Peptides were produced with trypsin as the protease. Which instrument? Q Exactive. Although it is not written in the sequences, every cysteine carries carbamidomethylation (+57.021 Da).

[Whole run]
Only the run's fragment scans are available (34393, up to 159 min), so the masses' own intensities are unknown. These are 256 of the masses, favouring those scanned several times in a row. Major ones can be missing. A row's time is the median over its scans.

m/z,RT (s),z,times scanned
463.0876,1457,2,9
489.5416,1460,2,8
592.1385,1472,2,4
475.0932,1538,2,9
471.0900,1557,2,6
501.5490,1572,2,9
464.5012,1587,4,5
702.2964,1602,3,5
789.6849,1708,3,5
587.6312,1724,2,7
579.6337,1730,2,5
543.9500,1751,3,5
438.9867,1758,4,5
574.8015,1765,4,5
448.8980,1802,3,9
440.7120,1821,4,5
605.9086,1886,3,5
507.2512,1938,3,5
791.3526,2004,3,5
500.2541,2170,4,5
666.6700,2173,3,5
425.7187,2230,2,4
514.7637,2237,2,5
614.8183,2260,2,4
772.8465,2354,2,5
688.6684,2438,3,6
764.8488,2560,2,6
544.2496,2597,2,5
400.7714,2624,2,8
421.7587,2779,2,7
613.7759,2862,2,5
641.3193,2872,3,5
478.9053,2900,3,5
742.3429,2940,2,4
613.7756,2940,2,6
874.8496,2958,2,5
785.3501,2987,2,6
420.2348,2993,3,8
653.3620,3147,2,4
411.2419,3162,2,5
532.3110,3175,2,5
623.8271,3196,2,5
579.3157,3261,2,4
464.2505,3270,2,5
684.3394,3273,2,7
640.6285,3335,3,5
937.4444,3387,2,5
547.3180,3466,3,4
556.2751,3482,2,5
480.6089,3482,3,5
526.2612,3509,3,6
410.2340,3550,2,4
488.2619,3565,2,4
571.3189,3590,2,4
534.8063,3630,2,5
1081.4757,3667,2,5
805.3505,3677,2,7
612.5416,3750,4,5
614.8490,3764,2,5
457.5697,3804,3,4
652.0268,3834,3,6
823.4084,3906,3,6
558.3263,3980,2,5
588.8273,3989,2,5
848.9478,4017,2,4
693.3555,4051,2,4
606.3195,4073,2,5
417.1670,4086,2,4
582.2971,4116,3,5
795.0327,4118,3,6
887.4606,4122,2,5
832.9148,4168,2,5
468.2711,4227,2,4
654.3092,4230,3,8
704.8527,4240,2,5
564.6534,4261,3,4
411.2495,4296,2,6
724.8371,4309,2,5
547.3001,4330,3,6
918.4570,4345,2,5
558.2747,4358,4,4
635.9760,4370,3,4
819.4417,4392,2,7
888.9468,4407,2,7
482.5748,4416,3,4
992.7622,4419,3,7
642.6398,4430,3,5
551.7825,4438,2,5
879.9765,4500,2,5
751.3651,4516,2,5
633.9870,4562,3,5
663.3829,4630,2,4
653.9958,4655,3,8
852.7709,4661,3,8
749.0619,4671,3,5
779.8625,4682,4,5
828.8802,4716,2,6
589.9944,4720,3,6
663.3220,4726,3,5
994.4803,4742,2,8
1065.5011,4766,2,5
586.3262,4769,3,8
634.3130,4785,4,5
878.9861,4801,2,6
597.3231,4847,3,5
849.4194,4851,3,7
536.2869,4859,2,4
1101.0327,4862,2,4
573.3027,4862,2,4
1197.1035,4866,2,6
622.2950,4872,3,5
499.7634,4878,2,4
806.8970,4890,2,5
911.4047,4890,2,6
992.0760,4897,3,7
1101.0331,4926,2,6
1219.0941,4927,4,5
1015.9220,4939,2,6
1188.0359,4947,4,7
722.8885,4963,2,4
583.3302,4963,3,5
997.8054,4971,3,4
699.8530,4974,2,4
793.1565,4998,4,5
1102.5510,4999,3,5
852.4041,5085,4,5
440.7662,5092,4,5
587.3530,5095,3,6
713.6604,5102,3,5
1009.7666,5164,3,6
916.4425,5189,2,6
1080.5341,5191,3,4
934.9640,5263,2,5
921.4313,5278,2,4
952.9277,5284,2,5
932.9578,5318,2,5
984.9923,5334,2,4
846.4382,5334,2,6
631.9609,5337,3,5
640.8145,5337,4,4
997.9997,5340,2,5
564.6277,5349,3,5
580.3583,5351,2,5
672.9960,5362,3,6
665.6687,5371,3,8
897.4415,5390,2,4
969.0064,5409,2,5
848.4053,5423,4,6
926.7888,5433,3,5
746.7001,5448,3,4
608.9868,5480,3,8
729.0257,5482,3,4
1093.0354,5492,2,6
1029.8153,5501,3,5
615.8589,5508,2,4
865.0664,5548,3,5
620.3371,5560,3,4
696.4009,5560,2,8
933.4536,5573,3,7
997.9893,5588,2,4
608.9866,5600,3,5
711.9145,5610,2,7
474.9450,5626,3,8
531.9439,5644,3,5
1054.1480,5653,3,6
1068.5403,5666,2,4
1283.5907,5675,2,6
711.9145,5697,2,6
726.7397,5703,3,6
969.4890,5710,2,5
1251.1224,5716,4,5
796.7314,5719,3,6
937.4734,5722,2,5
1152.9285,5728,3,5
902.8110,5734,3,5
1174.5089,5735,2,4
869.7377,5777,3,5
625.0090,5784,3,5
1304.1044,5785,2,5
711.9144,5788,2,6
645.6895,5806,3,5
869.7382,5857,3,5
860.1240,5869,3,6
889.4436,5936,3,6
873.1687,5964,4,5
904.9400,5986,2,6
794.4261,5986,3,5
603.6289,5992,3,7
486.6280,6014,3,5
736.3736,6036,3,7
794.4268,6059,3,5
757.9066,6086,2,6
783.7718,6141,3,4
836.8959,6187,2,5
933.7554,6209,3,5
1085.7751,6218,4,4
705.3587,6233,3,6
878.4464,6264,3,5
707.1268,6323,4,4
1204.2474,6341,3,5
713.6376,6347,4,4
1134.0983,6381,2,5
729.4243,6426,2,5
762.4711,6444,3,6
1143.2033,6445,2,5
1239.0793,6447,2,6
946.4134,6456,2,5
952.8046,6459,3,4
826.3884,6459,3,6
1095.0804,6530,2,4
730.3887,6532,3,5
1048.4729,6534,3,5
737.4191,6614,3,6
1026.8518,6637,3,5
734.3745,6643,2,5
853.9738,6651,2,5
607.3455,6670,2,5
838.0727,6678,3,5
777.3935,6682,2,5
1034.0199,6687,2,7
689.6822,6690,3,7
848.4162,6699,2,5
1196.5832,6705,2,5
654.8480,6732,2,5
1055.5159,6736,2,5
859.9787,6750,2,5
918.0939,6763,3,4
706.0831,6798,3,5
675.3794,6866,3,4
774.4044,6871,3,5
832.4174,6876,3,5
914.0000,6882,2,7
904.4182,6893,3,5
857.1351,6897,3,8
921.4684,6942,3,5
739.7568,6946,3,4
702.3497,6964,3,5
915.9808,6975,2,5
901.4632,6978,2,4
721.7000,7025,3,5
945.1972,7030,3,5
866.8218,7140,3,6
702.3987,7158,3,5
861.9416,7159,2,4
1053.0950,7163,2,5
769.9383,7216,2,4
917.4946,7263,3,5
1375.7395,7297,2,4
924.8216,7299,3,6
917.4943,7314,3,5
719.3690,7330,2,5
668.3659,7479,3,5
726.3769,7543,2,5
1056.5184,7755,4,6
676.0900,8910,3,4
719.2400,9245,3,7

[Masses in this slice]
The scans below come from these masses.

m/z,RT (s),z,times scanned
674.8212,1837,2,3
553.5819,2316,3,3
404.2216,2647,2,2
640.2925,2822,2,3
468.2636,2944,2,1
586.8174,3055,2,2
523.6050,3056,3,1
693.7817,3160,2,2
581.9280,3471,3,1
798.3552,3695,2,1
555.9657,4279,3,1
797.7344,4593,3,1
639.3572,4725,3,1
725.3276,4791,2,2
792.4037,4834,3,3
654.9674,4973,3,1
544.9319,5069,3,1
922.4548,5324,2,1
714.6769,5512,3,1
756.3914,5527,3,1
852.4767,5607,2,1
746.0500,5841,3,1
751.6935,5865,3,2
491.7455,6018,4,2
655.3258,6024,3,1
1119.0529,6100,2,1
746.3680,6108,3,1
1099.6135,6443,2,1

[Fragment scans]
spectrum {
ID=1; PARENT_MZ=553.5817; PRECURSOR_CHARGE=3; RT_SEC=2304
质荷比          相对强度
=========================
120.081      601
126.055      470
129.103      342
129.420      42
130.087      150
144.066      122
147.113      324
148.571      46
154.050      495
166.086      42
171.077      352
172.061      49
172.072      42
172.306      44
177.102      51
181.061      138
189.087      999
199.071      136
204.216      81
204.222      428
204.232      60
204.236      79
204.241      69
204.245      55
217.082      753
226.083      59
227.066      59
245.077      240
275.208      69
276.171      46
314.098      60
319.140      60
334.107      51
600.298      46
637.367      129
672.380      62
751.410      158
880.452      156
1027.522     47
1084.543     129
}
Explained peaks: 147.113 is y1 +K, 275.208 is y2 +K, 637.367 is y5 +SQF, 751.410 is y6 +N, 880.452 is y7 +E, 1027.522 is y8 +F, 1084.543 is y9 +G, 217.082 is b2 +SE, 129.103 is y1-H2O, 130.087 is y1-NH3, 199.071 is b2-H2O, 314.098 is b3-H2O, 189.087 is a2, 172.072 is NG internal, 227.066 is ED-H2O internal, 245.077 is ED internal, 276.171 is FK internal, 319.140 is NGF internal, 120.081 is imm F
Sequences that fit:
- SEDENGFENSQFKK - very strong, 99%

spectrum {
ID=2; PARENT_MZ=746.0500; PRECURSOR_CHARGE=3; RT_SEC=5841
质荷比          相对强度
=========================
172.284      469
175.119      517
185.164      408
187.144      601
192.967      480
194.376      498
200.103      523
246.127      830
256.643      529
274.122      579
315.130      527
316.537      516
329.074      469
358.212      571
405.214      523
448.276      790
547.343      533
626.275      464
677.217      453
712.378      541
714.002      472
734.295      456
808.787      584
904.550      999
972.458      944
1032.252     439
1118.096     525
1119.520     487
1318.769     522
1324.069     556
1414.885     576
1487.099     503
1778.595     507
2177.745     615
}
Explained peaks: none
Sequences that fit: unidentified

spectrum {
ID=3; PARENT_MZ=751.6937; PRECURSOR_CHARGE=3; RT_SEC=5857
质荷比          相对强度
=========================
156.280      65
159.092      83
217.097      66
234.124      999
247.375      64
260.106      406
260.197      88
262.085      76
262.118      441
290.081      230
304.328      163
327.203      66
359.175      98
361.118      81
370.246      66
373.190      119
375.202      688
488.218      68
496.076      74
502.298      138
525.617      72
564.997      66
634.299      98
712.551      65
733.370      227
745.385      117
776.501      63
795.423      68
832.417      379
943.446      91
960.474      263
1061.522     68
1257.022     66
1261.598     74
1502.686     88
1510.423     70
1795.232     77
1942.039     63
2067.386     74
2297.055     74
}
Explained peaks: none
Sequences that fit: unidentified

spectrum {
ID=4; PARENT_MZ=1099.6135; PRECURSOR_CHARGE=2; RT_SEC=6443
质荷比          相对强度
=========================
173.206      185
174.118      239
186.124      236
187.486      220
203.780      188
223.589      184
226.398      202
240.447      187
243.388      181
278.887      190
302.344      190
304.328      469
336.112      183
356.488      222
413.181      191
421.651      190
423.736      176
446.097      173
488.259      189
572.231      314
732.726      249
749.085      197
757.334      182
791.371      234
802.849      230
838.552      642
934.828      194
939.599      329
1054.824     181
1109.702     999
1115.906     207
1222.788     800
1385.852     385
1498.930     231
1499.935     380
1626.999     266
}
Explained peaks: 838.552 is y8, 939.599 is y9 +T, 1109.702 is y11 +GL, 1222.788 is y12 +L, 1385.852 is y13 +Y, 1498.930 is y14 +L, 1626.999 is y15 +Q, 572.231 is b5, 1499.935 is y14 iso1
Sequences that fit:
- DQDNVQLYLGLTPVGIAIIR - strong, 90%

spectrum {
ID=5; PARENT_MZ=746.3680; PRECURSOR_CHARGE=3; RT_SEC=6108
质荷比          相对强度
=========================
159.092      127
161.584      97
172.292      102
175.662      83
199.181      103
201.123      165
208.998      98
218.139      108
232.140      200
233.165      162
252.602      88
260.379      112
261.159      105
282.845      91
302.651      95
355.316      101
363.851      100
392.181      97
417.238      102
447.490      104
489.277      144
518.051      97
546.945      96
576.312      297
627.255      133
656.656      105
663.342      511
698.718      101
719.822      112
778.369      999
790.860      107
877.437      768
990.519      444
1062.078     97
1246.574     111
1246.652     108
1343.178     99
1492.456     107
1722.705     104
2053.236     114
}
Explained peaks: 232.140 is y2 +GR, 489.277 is y5 +GSI, 576.312 is y6 +S, 663.342 is y7 +S, 778.369 is y8 +D, 877.437 is y9 +V, 990.519 is y10 +I, 627.255 is b6-H2O, 201.123 is SI internal, 233.165 is FI-CO internal, 261.159 is FI internal
Sequences that fit:
- EIGCNAVADVAFIVDSSGSIGR - strong, 90%

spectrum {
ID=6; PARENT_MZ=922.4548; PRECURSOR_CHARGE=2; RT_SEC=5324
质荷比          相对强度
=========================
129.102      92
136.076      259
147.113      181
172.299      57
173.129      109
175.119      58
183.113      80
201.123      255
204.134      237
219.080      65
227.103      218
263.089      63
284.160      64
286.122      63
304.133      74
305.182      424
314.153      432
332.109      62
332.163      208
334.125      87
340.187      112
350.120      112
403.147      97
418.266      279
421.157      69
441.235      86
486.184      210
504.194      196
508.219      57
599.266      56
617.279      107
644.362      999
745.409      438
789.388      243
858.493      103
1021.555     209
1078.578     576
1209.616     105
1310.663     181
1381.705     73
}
Explained peaks: 147.113 is y1 +K, 204.134 is y2 +G, 305.182 is y3 +T, 418.266 is y4 +I, 644.362 is y6 +PE, 745.409 is y7 +T, 858.493 is y8 +I, 1021.555 is y9 +Y, 1078.578 is y10 +G, 1209.616 is y11 +M, 1310.663 is y12 +T, 1381.705 is y13 +A, 201.123 is b2 +IS, 332.163 is b3 +M, 129.102 is y1-H2O, 183.113 is b2-H2O, 314.153 is b3-H2O, 617.279 is b6-H2O, 173.129 is a2, 219.080 is SM internal, 227.103 is PE internal, 263.089 is MM internal, 286.122 is MAT-H2O internal, 304.133 is MAT internal, 332.109 is SMM-H2O internal, 334.125 is MMA internal, 340.187 is PEI internal, 350.120 is SMM internal, 421.157 is SMMA internal, 441.235 is ITPE internal, 136.076 is imm Y
Sequences that fit:
- ISMMATMGYITPEITGK - very strong, 99%

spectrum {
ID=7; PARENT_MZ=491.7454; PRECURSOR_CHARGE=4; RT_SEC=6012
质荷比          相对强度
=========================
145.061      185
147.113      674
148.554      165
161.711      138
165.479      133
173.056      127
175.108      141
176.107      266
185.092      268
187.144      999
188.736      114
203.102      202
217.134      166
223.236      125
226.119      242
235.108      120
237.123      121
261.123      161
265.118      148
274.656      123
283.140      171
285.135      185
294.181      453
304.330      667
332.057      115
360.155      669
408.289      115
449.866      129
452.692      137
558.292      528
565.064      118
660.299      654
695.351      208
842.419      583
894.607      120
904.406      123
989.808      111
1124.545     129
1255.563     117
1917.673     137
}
Explained peaks: 147.113 is y1 +K, 294.181 is y2 +F, 558.292 is y4 +TY, 695.351 is y5 +H, 842.419 is y6 +F, 173.056 is b2 +GD, 660.299 is b6, 283.140 is b3-H2O, 145.061 is a2, 360.155 is PFD internal
Sequences that fit:
- GDKPFDFTTLFHTYFK - strong, 90%

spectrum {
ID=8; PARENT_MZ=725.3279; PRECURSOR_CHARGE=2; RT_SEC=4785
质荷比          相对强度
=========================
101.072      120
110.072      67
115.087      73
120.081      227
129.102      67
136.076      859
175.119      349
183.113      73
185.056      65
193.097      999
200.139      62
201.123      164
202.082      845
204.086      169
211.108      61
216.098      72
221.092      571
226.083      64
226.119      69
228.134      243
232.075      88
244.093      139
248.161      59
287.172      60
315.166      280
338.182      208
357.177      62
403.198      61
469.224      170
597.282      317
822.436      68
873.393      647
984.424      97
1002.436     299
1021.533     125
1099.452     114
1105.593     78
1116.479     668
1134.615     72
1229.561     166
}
Explained peaks: 175.119 is y1 +R, 338.182 is y2 +Y, 469.224 is y3 +M, 597.282 is y4 +Q, 873.393 is y6 +FE, 1002.436 is y7 +E, 1116.479 is y8 +N, 1229.561 is y9 +L, 221.092 is b2 +GY, 984.424 is y7-H2O, 1099.452 is y8-NH3, 193.097 is a2, 200.139 is LN-CO internal, 216.098 is NE-CO internal, 226.083 is NE-H2O internal, 228.134 is LN internal, 244.093 is NE internal, 357.177 is LNE internal, 101.072 is imm Q, 120.081 is imm F, 136.076 is imm Y
Sequences that fit:
- GYLNEFEQMYR - very strong, 99%

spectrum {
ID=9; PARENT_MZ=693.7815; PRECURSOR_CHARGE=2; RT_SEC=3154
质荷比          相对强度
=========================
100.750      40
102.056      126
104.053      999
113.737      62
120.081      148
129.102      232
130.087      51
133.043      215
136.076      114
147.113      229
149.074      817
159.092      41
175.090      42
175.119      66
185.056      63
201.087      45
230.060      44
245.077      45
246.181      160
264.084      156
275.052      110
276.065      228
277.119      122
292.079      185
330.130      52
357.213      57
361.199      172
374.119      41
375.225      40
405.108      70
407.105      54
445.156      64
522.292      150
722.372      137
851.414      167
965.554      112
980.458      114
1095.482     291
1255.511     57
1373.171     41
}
Explained peaks: 147.113 is y1 +K, 246.181 is y2 +V, 375.225 is y3 +E, 522.292 is y4 +F, 722.372 is y6 +AE, 851.414 is y7 +E, 980.458 is y8 +E, 1095.482 is y9 +D, 1255.511 is y10 +C, 292.079 is b2 +MC, 407.105 is b3 +D, 129.102 is y1-H2O, 130.087 is y1-NH3, 357.213 is y3-H2O, 264.084 is a2, 201.087 is EA internal, 245.077 is DE internal, 276.065 is CD internal, 277.119 is EF internal, 330.130 is EEA internal, 374.119 is DEE internal, 405.108 is CDE internal, 445.156 is DEEA internal, 102.056 is imm E, 104.053 is imm M, 120.081 is imm F, 133.043 is imm C(cam)
Sequences that fit:
- MCDEEAEFEVK - very strong, 99%

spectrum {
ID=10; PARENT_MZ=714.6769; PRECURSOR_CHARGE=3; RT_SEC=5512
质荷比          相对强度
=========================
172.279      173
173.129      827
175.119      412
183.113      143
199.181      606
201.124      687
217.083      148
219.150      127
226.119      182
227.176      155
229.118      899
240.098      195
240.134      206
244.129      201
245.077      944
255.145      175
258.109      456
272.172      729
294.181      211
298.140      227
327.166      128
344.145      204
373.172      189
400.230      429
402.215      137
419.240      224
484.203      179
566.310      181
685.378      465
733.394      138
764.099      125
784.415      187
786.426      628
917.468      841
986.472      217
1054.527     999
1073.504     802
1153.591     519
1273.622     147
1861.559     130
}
Explained peaks: 175.119 is y1 +R, 272.172 is y2 +P, 400.230 is y3 +Q, 685.378 is y5 +WV, 786.426 is y6 +T, 917.468 is y7 +M, 1054.527 is y8 +H, 1153.591 is y9 +V, 373.172 is b4, 255.145 is y2-NH3, 240.134 is b3-H2O, 484.203 is b5-H2O, 344.145 is DEV internal
Sequences that fit:
- GSIDEVEQMVHMTWVQPR - very strong, 99%

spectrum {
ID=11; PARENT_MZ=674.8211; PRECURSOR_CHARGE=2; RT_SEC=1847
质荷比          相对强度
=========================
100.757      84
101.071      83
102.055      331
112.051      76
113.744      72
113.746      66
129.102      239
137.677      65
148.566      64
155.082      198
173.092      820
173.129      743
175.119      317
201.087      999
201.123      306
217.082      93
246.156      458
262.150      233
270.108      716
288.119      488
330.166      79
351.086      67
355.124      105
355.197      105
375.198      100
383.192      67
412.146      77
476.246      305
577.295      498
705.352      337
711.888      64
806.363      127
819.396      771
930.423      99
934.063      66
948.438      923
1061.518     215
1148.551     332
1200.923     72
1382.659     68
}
Explained peaks: 175.119 is y1 +R, 246.156 is y2 +A, 375.198 is y3 +E, 476.246 is y4 +T, 577.295 is y5 +T, 705.352 is y6 +Q, 819.396 is y7 +N, 948.438 is y8 +E, 1061.518 is y9 +I, 1148.551 is y10 +S, 201.087 is b2 +AE, 288.119 is b3 +S, 930.423 is y8-H2O, 270.108 is b3-H2O, 383.192 is b4-H2O, 173.092 is a2, 173.129 is SI-CO internal, 201.123 is SI internal, 217.082 is ES internal, 330.166 is ESI internal, 101.071 is imm Q, 102.055 is imm E
Sequences that fit:
- AESIENQTTEAR - very strong, 99%

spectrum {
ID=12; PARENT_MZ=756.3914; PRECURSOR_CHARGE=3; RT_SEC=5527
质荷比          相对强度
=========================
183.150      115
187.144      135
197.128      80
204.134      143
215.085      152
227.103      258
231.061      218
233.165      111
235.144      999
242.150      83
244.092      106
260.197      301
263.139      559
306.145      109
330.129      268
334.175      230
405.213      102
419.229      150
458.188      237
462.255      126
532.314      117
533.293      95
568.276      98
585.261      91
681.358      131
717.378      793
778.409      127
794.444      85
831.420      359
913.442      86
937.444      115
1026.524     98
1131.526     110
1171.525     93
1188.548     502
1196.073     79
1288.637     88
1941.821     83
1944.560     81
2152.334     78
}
Explained peaks: 260.197 is y2 +IK, 462.255 is y4 +SD, 533.293 is y5 +A, 717.378 is y7 +PS, 831.420 is y8 +N, 1131.526 is y11 +GNE, 1188.548 is y12 +G, 263.139 is b2 +YV, 334.175 is b3 +A, 405.213 is b4 +A, 568.276 is b5 +Y, 681.358 is b6 +L, 794.444 is b7 +L, 1171.525 is y12-NH3, 235.144 is a2, 242.150 is VAA internal, 244.092 is NE internal, 306.145 is AAY internal, 419.229 is AAYL internal, 458.188 is PSASD internal
Sequences that fit:
- YVAAYLLATLGGNENPSASDIK - very strong, 99%

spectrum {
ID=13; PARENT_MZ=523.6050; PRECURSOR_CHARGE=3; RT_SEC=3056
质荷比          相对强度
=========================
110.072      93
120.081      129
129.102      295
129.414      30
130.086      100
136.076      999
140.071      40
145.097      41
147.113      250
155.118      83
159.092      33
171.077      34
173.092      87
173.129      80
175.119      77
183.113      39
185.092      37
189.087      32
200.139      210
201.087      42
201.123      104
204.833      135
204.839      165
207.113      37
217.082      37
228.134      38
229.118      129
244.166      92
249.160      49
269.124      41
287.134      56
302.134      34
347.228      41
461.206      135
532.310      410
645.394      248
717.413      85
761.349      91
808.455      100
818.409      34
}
Explained peaks: 147.113 is y1 +K, 347.228 is y3 +TV, 532.310 is y5 +GQ, 645.394 is y6 +L, 808.455 is y7 +Y, 761.349 is b7, 129.102 is y1-H2O, 130.086 is y1-NH3, 145.097 is TA-CO internal, 173.092 is TA internal, 173.129 is TV-CO internal, 183.113 is TV-H2O internal, 201.087 is AE internal, 201.123 is TV internal, 269.124 is GQT-H2O internal, 287.134 is GQT internal, 302.134 is ETA internal, 136.076 is imm Y
Sequences that fit:
- MKETAEAYLGQTVK - strong, 90%

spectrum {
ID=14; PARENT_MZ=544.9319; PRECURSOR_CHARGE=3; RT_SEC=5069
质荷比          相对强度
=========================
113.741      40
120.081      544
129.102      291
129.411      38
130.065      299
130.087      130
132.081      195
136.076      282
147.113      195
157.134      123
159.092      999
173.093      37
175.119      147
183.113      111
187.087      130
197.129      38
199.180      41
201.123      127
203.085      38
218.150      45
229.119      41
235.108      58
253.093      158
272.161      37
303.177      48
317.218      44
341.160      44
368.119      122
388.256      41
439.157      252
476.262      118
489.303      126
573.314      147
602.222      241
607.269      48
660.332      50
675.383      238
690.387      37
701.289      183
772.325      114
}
Explained peaks: 147.113 is y1 +K, 218.150 is y2 +A, 317.218 is y3 +V, 388.256 is y4 +A, 489.303 is y5 +T, 675.383 is y6 +W, 253.093 is b2 +DH, 368.119 is b3 +D, 439.157 is b4 +A, 602.222 is b5 +Y, 701.289 is b6 +V, 772.325 is b7 +A, 129.102 is y1-H2O, 130.087 is y1-NH3, 201.123 is y2-NH3, 173.093 is TA internal, 235.108 is AY internal, 272.161 is TAV internal, 136.076 is imm Y, 159.092 is imm W
Sequences that fit:
- DHDAYVAWWTAVAK - very strong, 99%

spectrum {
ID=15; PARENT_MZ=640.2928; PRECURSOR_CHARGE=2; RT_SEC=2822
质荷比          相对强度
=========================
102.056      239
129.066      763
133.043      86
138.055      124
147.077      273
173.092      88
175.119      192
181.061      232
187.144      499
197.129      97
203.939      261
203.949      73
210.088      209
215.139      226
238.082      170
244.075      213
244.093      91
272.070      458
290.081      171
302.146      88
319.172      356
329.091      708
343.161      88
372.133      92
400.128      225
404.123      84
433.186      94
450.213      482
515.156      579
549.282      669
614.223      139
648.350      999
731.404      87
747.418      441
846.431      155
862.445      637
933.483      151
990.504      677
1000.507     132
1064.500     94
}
Explained peaks: 175.119 is y1 +R, 319.172 is y3 +GS, 450.213 is y4 +M, 549.282 is y5 +V, 648.350 is y6 +V, 747.418 is y7 +V, 862.445 is y8 +D, 933.483 is y9 +A, 990.504 is y10 +G, 290.081 is b2 +EC, 302.146 is y3-NH3, 433.186 is y4-NH3, 272.070 is b2-H2O, 329.091 is b3-H2O, 400.128 is b4-H2O, 515.156 is b5-H2O, 614.223 is b6-H2O, 102.056 is a1, 129.066 is GA internal, 244.093 is GAD internal, 343.161 is GADV internal, 404.123 is CGAD internal, 133.043 is imm C(cam)
Sequences that fit:
- ECGADVVVMGSR - very strong, 99%

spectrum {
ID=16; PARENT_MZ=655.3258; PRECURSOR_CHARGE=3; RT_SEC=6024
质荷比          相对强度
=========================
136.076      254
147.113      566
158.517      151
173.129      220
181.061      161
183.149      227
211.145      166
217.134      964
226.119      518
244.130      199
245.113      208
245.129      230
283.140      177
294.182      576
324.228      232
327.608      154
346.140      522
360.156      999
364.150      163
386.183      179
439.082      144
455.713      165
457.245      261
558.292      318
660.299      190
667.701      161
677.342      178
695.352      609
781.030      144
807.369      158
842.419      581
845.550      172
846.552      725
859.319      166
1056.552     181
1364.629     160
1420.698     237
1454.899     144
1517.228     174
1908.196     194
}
The same neutral mass as scan 7, in a different charge state and at about the same time. Recurring here: that scan's b6, y1, y2, y4, y5 and y6.
Explained peaks: 147.113 is y1 +K, 294.182 is y2 +F, 457.245 is y3 +Y, 558.292 is y4 +T, 695.352 is y5 +H, 842.419 is y6 +F, 1056.552 is y8 +TL, 660.299 is b6, 807.369 is b7 +F, 677.342 is y5-H2O, 283.140 is b3-H2O, 346.140 is DFT-H2O internal, 360.156 is PFD internal, 364.150 is DFT internal, 386.183 is FHT internal, 136.076 is imm Y
Sequences that fit:
- GDKPFDFTTLFHTYFK - very strong, 99%

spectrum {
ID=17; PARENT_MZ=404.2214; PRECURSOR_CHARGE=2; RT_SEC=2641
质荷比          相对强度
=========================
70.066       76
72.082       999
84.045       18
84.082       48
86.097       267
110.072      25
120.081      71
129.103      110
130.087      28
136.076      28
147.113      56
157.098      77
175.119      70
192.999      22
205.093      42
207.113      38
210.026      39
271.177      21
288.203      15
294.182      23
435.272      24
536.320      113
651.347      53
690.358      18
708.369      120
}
Explained peaks: 175.119 is y1 +R, 288.203 is y2 +I, 435.272 is y3 +F, 536.320 is y4 +T, 651.347 is y5 +D, 708.369 is y6 +G, 157.098 is b2 +VG, 271.177 is y2-NH3, 690.358 is y6-H2O, 129.103 is a2, 72.082 is imm V, 86.097 is imm L/I, 120.081 is imm F
Sequences that fit:
- VGDTFIR - very strong, 99%

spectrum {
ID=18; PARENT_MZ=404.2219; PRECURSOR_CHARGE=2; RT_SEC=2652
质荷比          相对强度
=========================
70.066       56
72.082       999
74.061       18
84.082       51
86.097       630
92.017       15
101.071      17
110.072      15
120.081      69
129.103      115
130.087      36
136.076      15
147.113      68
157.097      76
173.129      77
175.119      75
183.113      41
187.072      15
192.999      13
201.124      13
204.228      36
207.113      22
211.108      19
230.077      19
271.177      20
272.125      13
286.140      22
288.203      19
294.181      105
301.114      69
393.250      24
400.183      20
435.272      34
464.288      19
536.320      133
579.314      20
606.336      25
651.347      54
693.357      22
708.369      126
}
Same precursor as scan 17 and at about the same time. The peaks in common include that scan's b2, y1, y2, y3, y4, y5 and y6.
Explained peaks: 175.119 is y1 +R, 288.203 is y2 +I, 435.272 is y3 +F, 536.320 is y4 +T, 651.347 is y5 +D, 708.369 is y6 +G, 157.097 is b2 +VG, 272.125 is b3 +D, 271.177 is y2-NH3, 129.103 is a2, 72.082 is imm V, 74.061 is imm T, 86.097 is imm L/I, 120.081 is imm F
Sequences that fit:
- VGDTFIR - very strong, 99%

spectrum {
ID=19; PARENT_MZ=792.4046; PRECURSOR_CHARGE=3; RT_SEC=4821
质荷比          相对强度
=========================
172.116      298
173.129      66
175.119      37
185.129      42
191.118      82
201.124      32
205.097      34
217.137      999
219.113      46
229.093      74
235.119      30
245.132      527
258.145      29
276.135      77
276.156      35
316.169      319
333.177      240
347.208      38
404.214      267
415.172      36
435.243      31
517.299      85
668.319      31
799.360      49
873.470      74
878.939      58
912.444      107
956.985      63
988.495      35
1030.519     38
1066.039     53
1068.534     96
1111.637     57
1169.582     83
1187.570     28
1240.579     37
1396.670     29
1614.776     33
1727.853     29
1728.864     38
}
Explained peaks: 276.156 is y2 +EK, 333.177 is y3 +G, 404.214 is y4 +A, 517.299 is y5 +I, 873.470 is y8 +LNE, 988.495 is y9 +D, 878.939 is y16^2, 956.985 is y18^2 +GV, 1030.519 is y19^2 +F, 1066.039 is y20^2 +A, 245.132 is b2 +ML, 316.169 is b3 +A, 258.145 is y2-H2O, 217.137 is a2, 173.129 is SI-CO internal, 185.129 is LA internal, 191.118 is AF-CO internal, 201.124 is SI internal, 205.097 is FG internal, 219.113 is AF internal, 276.135 is AFG internal
Sequences that fit:
- MLAFGVGPSIREEDLNEIAGEK - strong, 90%

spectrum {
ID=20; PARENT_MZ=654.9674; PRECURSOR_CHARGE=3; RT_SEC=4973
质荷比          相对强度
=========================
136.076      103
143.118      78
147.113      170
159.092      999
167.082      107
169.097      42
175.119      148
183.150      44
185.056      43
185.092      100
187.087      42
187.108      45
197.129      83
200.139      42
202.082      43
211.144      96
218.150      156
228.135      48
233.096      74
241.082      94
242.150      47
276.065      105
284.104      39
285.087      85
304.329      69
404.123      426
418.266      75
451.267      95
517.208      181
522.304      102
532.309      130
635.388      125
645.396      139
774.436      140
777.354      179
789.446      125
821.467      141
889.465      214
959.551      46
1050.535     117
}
Explained peaks: 147.113 is y1 +K, 218.150 is y2 +A, 418.266 is y4 +SL, 532.309 is y5 +N, 645.396 is y6 +L, 774.436 is y7 +E, 889.465 is y8 +D, 276.065 is b2 +CD, 404.123 is b3 +Q, 517.208 is b4 +L, 200.139 is y2-H2O, 202.082 is NS internal, 228.135 is LN internal, 242.150 is QL internal, 159.092 is imm W
Sequences that fit:
- CDQLQENWDELNSLAK - very strong, 99%

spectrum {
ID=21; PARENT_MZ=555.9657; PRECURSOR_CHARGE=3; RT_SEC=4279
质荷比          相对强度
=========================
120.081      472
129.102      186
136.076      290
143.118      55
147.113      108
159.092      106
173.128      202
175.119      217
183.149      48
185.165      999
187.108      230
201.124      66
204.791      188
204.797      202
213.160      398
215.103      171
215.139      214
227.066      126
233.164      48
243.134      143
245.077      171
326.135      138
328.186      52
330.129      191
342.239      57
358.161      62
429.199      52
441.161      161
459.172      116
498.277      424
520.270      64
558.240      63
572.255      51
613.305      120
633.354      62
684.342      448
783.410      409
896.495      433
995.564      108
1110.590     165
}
Explained peaks: 175.119 is y1 +R, 498.277 is y4 +HVS, 613.305 is y5 +D, 684.342 is y6 +A, 783.410 is y7 +V, 896.495 is y8 +L, 995.564 is y9 +V, 1110.590 is y10 +D, 213.160 is b2 +VL, 185.165 is a2, 187.108 is VS internal, 215.103 is DV internal, 215.139 is LE-CO internal, 227.066 is ED-H2O internal, 243.134 is LE internal, 245.077 is ED internal, 328.186 is DVL internal, 330.129 is DVD internal, 358.161 is LED internal, 429.199 is DVDV internal, 459.172 is EDVD internal
Sequences that fit:
- VLEDVDVLVADHVSR - very strong, 99%

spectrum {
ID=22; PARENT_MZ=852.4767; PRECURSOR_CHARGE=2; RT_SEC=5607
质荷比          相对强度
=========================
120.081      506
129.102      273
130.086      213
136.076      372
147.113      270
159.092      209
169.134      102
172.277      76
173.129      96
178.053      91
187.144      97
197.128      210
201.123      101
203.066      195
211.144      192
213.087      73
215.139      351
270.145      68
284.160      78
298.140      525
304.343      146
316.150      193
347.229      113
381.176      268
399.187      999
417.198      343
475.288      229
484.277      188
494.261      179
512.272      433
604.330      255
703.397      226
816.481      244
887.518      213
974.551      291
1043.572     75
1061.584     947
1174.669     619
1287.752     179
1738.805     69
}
Explained peaks: 147.113 is y1 +K, 347.229 is y3 +TV, 475.288 is y4 +Q, 604.330 is y5 +E, 703.397 is y6 +V, 816.481 is y7 +L, 887.518 is y8 +A, 974.551 is y9 +S, 1061.584 is y10 +S, 1174.669 is y11 +I, 1287.752 is y12 +L, 203.066 is b2 +DS, 316.150 is b3 +L, 417.198 is b4 +T, 129.102 is y1-H2O, 130.086 is y1-NH3, 1043.572 is y10-H2O, 298.140 is b3-H2O, 399.187 is b4-H2O, 512.272 is b5-H2O, 173.129 is SL-CO internal, 187.144 is LT-CO internal, 197.128 is LT-H2O internal, 201.123 is SL internal, 215.139 is LT internal
Sequences that fit:
- DSLTLISSALVEQTVK - very strong, 99%

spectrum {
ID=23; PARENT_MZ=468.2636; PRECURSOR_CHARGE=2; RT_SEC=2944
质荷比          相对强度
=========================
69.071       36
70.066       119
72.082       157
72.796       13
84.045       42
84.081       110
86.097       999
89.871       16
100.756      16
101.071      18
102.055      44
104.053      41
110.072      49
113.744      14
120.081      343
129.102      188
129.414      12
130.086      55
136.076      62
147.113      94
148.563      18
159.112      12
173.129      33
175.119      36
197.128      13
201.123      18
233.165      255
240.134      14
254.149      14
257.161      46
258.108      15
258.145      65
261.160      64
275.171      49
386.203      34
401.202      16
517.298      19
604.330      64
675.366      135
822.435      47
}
Explained peaks: 147.113 is y1 +K, 275.171 is y2 +Q, 517.298 is y4 +LE, 604.330 is y5 +S, 675.366 is y6 +A, 822.435 is y7 +F, 261.160 is b2 +IF, 129.102 is y1-H2O, 130.086 is y1-NH3, 257.161 is y2-H2O, 258.145 is y2-NH3, 386.203 is y3-H2O, 233.165 is a2, 173.129 is SL-CO internal, 201.123 is SL internal, 258.108 is EQ internal, 401.202 is ASLE internal, 84.045 is imm E-H2O, 84.081 is imm K-NH3, 86.097 is imm L/I, 101.071 is imm Q, 102.055 is imm E, 120.081 is imm F
Sequences that fit:
- IFASLEQK - very strong, 98%

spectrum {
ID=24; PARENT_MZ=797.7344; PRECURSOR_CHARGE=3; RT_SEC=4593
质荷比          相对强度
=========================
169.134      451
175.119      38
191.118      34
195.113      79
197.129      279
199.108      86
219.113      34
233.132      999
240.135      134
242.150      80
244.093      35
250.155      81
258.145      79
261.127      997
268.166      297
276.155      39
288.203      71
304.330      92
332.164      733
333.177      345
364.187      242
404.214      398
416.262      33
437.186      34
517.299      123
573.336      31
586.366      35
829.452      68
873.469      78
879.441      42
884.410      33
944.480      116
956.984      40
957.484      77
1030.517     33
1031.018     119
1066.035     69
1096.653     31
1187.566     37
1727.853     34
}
Against scan 19, the neutral mass is about 15.99 Da heavier. The peaks in common include that scan's y2, y3, y4, y5, y8, y18^2, y19^2 and y20^2. Shifted by that mass: scan 19's b2 to 261.127, b3 to 332.164.
Explained peaks: 276.155 is y2 +EK, 333.177 is y3 +G, 404.214 is y4 +A, 517.299 is y5 +I, 873.469 is y8 +LNE, 956.984 is y18^2, 1030.517 is y19^2 +F, 1066.035 is y20^2 +A, 261.127 is b2 +M[+15.9949]L, 332.164 is b3 +A, 258.145 is y2-H2O, 197.129 is b2-CH4SO, 268.166 is b3-CH4SO, 1727.853 is b16-H2O, 233.132 is a2, 191.118 is AF-CO internal, 219.113 is AF internal, 242.150 is IAG internal, 244.093 is NE internal, 957.484 is y18^2 iso1
Sequences that fit:
- M[+15.9949]LAFGVGPSIREEDLNEIAGEK - strong, 90%

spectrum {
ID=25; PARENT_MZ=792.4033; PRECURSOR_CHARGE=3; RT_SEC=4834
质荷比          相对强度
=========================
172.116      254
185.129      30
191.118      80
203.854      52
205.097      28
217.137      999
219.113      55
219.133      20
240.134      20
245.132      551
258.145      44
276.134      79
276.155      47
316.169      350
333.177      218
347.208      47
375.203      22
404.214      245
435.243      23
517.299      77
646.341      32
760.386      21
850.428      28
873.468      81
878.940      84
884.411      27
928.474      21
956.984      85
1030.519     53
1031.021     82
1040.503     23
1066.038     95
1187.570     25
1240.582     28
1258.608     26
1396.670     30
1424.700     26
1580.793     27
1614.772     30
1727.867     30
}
The same precursor as scan 19 and at about the same time. Shared peaks include scan 19's y3, y4, y5, y8, y16^2, y18^2, y19^2 and y20^2.
Explained peaks: 276.155 is y2 +EK, 333.177 is y3 +G, 404.214 is y4 +A, 517.299 is y5 +I, 646.341 is y6 +E, 760.386 is y7 +N, 873.468 is y8 +L, 850.428 is y15^2, 878.940 is y16^2 +G, 928.474 is y17^2 +V, 956.984 is y18^2 +G, 1030.519 is y19^2 +F, 1066.038 is y20^2 +A, 245.132 is b2 +ML, 316.169 is b3 +A, 258.145 is y2-H2O, 217.137 is a2, 185.129 is LA internal, 191.118 is AF-CO internal, 205.097 is FG internal, 219.113 is AF internal, 276.134 is AFG internal, 375.203 is AFGV internal, 1031.021 is y19^2 iso1
Sequences that fit:
- MLAFGVGPSIREEDLNEIAGEK - very strong, 99%

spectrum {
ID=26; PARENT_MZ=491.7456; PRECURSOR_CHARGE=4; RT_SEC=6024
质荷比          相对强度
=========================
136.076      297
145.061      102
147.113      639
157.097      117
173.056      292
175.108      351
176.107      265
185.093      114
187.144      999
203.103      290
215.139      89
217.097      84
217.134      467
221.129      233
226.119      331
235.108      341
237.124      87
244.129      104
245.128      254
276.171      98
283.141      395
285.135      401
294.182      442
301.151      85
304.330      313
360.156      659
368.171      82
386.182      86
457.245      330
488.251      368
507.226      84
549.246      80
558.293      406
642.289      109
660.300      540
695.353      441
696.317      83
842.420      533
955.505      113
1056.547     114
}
Same precursor as scan 7 and at about the same time. Recurring here: that scan's b2, b6, y1, y2, y4, y5 and y6.
Explained peaks: 147.113 is y1 +K, 294.182 is y2 +F, 457.245 is y3 +Y, 558.293 is y4 +T, 695.353 is y5 +H, 842.420 is y6 +F, 955.505 is y7 +L, 1056.547 is y8 +T, 173.056 is b2 +GD, 301.151 is b3 +K, 660.300 is b6 +PFD, 276.171 is y2-H2O, 283.141 is b3-H2O, 642.289 is b6-H2O, 145.061 is a2, 175.108 is TT-CO internal, 185.093 is TT-H2O internal, 187.144 is TL-CO internal, 203.103 is TT internal, 215.139 is TL internal, 217.134 is PF-CO internal, 244.129 is DK internal, 245.128 is PF internal, 285.135 is FH internal, 360.156 is PFD internal, 368.171 is FHT-H2O internal, 386.182 is FHT internal, 488.251 is DKPF internal, 507.226 is PFDF internal, 549.246 is FHTY internal, 136.076 is imm Y
Sequences that fit:
- GDKPFDFTTLFHTYFK - very strong, 99%

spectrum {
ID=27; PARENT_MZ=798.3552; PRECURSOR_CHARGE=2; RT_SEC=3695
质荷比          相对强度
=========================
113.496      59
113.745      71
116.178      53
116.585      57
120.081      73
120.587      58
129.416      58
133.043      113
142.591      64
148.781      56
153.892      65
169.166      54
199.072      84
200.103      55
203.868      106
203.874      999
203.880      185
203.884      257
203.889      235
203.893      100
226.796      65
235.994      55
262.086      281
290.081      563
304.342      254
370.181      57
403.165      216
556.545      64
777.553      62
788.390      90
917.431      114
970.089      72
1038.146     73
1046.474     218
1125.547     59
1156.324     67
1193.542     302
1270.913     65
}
Explained peaks: 788.390 is y7, 917.431 is y8 +E, 1046.474 is y9 +E, 1193.542 is y10 +F, 290.081 is b2 +CE, 403.165 is b3 +L, 133.043 is a1, 262.086 is a2, 120.081 is imm F
Sequences that fit:
- CELFEEEQIGGER - strong, 90%

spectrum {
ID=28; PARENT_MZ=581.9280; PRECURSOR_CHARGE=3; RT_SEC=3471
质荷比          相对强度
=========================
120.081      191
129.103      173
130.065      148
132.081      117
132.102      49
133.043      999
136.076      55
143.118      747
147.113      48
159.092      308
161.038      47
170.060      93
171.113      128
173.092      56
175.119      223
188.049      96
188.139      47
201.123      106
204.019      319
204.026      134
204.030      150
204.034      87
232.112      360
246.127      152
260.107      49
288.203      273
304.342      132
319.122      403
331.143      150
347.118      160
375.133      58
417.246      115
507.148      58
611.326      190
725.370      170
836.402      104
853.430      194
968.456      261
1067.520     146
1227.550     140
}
Explained peaks: 175.119 is y1 +R, 288.203 is y2 +I, 417.246 is y3 +E, 611.326 is y5 +GH, 725.370 is y6 +N, 853.430 is y7 +Q, 968.456 is y8 +D, 1067.520 is y9 +V, 1227.550 is y10 +C, 171.113 is b2 +GL, 331.143 is b3 +C, 836.402 is y7-NH3, 143.118 is a2, 232.112 is CV-CO internal, 260.107 is CV internal, 319.122 is CW-CO internal, 347.118 is CW internal, 375.133 is CVD internal, 507.148 is CWC internal, 133.043 is imm C(cam), 159.092 is imm W
Sequences that fit:
- GLCWCVDQNGHEIR - very strong, 99%

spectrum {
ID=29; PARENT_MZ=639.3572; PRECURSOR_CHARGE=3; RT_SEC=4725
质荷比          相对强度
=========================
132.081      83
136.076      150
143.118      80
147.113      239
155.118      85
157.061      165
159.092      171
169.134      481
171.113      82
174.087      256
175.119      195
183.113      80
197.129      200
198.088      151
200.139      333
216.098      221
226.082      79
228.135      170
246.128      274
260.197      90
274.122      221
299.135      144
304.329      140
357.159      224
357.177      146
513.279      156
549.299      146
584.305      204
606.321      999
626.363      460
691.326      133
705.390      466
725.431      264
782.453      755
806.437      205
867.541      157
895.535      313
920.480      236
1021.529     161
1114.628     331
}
Explained peaks: 175.119 is y1 +R, 549.299 is y5, 606.321 is y6 +G, 705.390 is y7 +V, 806.437 is y8 +T, 920.480 is y9 +N, 1021.529 is y10 +T, 513.279 is b5, 626.363 is b6 +I, 725.431 is b7 +V, 782.453 is b8 +G, 895.535 is b9 +I, 867.541 is a9, 143.118 is GI-CO internal, 171.113 is GI internal, 198.088 is TN-H2O internal, 216.098 is TN internal
Sequences that fit:
- DRGALIVGITNTVGSSISR - very strong, 99%

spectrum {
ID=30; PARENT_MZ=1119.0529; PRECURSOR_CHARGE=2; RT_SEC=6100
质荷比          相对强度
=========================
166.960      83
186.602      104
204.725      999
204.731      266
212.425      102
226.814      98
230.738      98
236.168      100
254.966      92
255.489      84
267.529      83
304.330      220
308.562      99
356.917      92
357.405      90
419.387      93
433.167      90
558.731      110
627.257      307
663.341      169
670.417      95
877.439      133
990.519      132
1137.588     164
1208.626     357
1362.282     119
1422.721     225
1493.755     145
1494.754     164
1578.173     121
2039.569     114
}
The same neutral mass as scan 5, at another charge and at about the same time. Recurring here: scan 5's y7, y9 and y10.
Explained peaks: 663.341 is y7, 877.439 is y9 +VD, 990.519 is y10 +I, 1137.588 is y11 +F, 1208.626 is y12 +A, 1422.721 is y14 +DV, 1493.755 is y15 +A, 627.257 is b6-H2O, 1494.754 is y15 iso1
Sequences that fit:
- EIGCNAVADVAFIVDSSGSIGR - strong, 90%

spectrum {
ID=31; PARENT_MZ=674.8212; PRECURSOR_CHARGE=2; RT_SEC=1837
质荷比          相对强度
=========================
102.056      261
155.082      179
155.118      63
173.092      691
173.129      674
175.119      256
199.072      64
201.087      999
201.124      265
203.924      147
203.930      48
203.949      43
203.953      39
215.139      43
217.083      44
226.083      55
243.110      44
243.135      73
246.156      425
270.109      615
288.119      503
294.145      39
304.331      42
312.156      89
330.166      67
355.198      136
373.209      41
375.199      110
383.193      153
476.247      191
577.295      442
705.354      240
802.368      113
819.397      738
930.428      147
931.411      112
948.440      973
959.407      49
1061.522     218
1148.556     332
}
Same precursor as scan 11 and at about the same time. Recurring here: that scan's y3, y4, y5, y6, y7, y8, y9 and y10.
Explained peaks: 175.119 is y1 +R, 246.156 is y2 +A, 375.199 is y3 +E, 476.247 is y4 +T, 577.295 is y5 +T, 705.354 is y6 +Q, 819.397 is y7 +N, 948.440 is y8 +E, 1061.522 is y9 +I, 1148.556 is y10 +S, 201.087 is b2 +AE, 288.119 is b3 +S, 802.368 is y7-NH3, 930.428 is y8-H2O, 931.411 is y8-NH3, 270.109 is b3-H2O, 383.193 is b4-H2O, 173.092 is a2, 173.129 is SI-CO internal, 199.072 is ES-H2O internal, 201.124 is SI internal, 215.139 is IE-CO internal, 217.083 is ES internal, 243.110 is NQ internal, 243.135 is IE internal, 312.156 is ESI-H2O internal, 330.166 is ESI internal, 102.056 is imm E
Sequences that fit:
- AESIENQTTEAR - very strong, 99%

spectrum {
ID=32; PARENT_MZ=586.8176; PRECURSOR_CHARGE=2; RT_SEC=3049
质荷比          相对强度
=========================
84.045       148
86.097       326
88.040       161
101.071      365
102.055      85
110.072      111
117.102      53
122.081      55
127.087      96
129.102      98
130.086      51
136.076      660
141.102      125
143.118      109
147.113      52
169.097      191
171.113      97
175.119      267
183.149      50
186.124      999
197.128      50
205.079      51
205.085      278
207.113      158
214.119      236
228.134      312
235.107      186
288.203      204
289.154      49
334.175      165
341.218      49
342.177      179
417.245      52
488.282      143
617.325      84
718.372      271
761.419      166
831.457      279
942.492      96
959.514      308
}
Explained peaks: 175.119 is y1 +R, 288.203 is y2 +I, 417.245 is y3 +E, 488.282 is y4 +A, 617.325 is y5 +E, 718.372 is y6 +T, 831.457 is y7 +L, 959.514 is y8 +Q, 214.119 is b2 +NV, 342.177 is b3 +Q, 942.492 is y8-NH3, 186.124 is a2, 228.134 is VQ internal, 341.218 is VQL internal, 84.045 is imm E-H2O, 86.097 is imm L/I, 101.071 is imm Q, 102.055 is imm E
Sequences that fit:
- NVQLTEAEIR - very strong, 99%

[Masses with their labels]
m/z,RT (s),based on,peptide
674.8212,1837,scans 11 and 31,AESIENQTTEAR
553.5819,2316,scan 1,SEDENGFENSQFKK
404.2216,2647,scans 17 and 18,VGDTFIR
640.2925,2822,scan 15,ECGADVVVMGSR
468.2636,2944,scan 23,IFASLEQK
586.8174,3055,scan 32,NVQLTEAEIR
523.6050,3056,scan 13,MKETAEAYLGQTVK
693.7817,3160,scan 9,MCDEEAEFEVK
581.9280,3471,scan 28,GLCWCVDQNGHEIR
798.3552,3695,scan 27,CELFEEEQIGGER
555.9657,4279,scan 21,VLEDVDVLVADHVSR
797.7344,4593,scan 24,M[+15.9949]LAFGVGPSIREEDLNEIAGEK
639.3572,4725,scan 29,DRGALIVGITNTVGSSISR
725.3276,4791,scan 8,GYLNEFEQMYR
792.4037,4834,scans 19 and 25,MLAFGVGPSIREEDLNEIAGEK
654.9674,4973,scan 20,CDQLQENWDELNSLAK
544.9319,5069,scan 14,DHDAYVAWWTAVAK
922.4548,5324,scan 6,ISMMATMGYITPEITGK
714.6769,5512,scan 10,GSIDEVEQMVHMTWVQPR
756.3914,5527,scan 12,YVAAYLLATLGGNENPSASDIK
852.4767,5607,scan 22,DSLTLISSALVEQTVK
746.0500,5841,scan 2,unassigned
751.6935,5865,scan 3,unassigned
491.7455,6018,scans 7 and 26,GDKPFDFTTLFHTYFK
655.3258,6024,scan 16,GDKPFDFTTLFHTYFK
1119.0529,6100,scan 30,EIGCNAVADVAFIVDSSGSIGR
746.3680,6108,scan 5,EIGCNAVADVAFIVDSSGSIGR
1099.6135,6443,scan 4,DQDNVQLYLGLTPVGIAIIR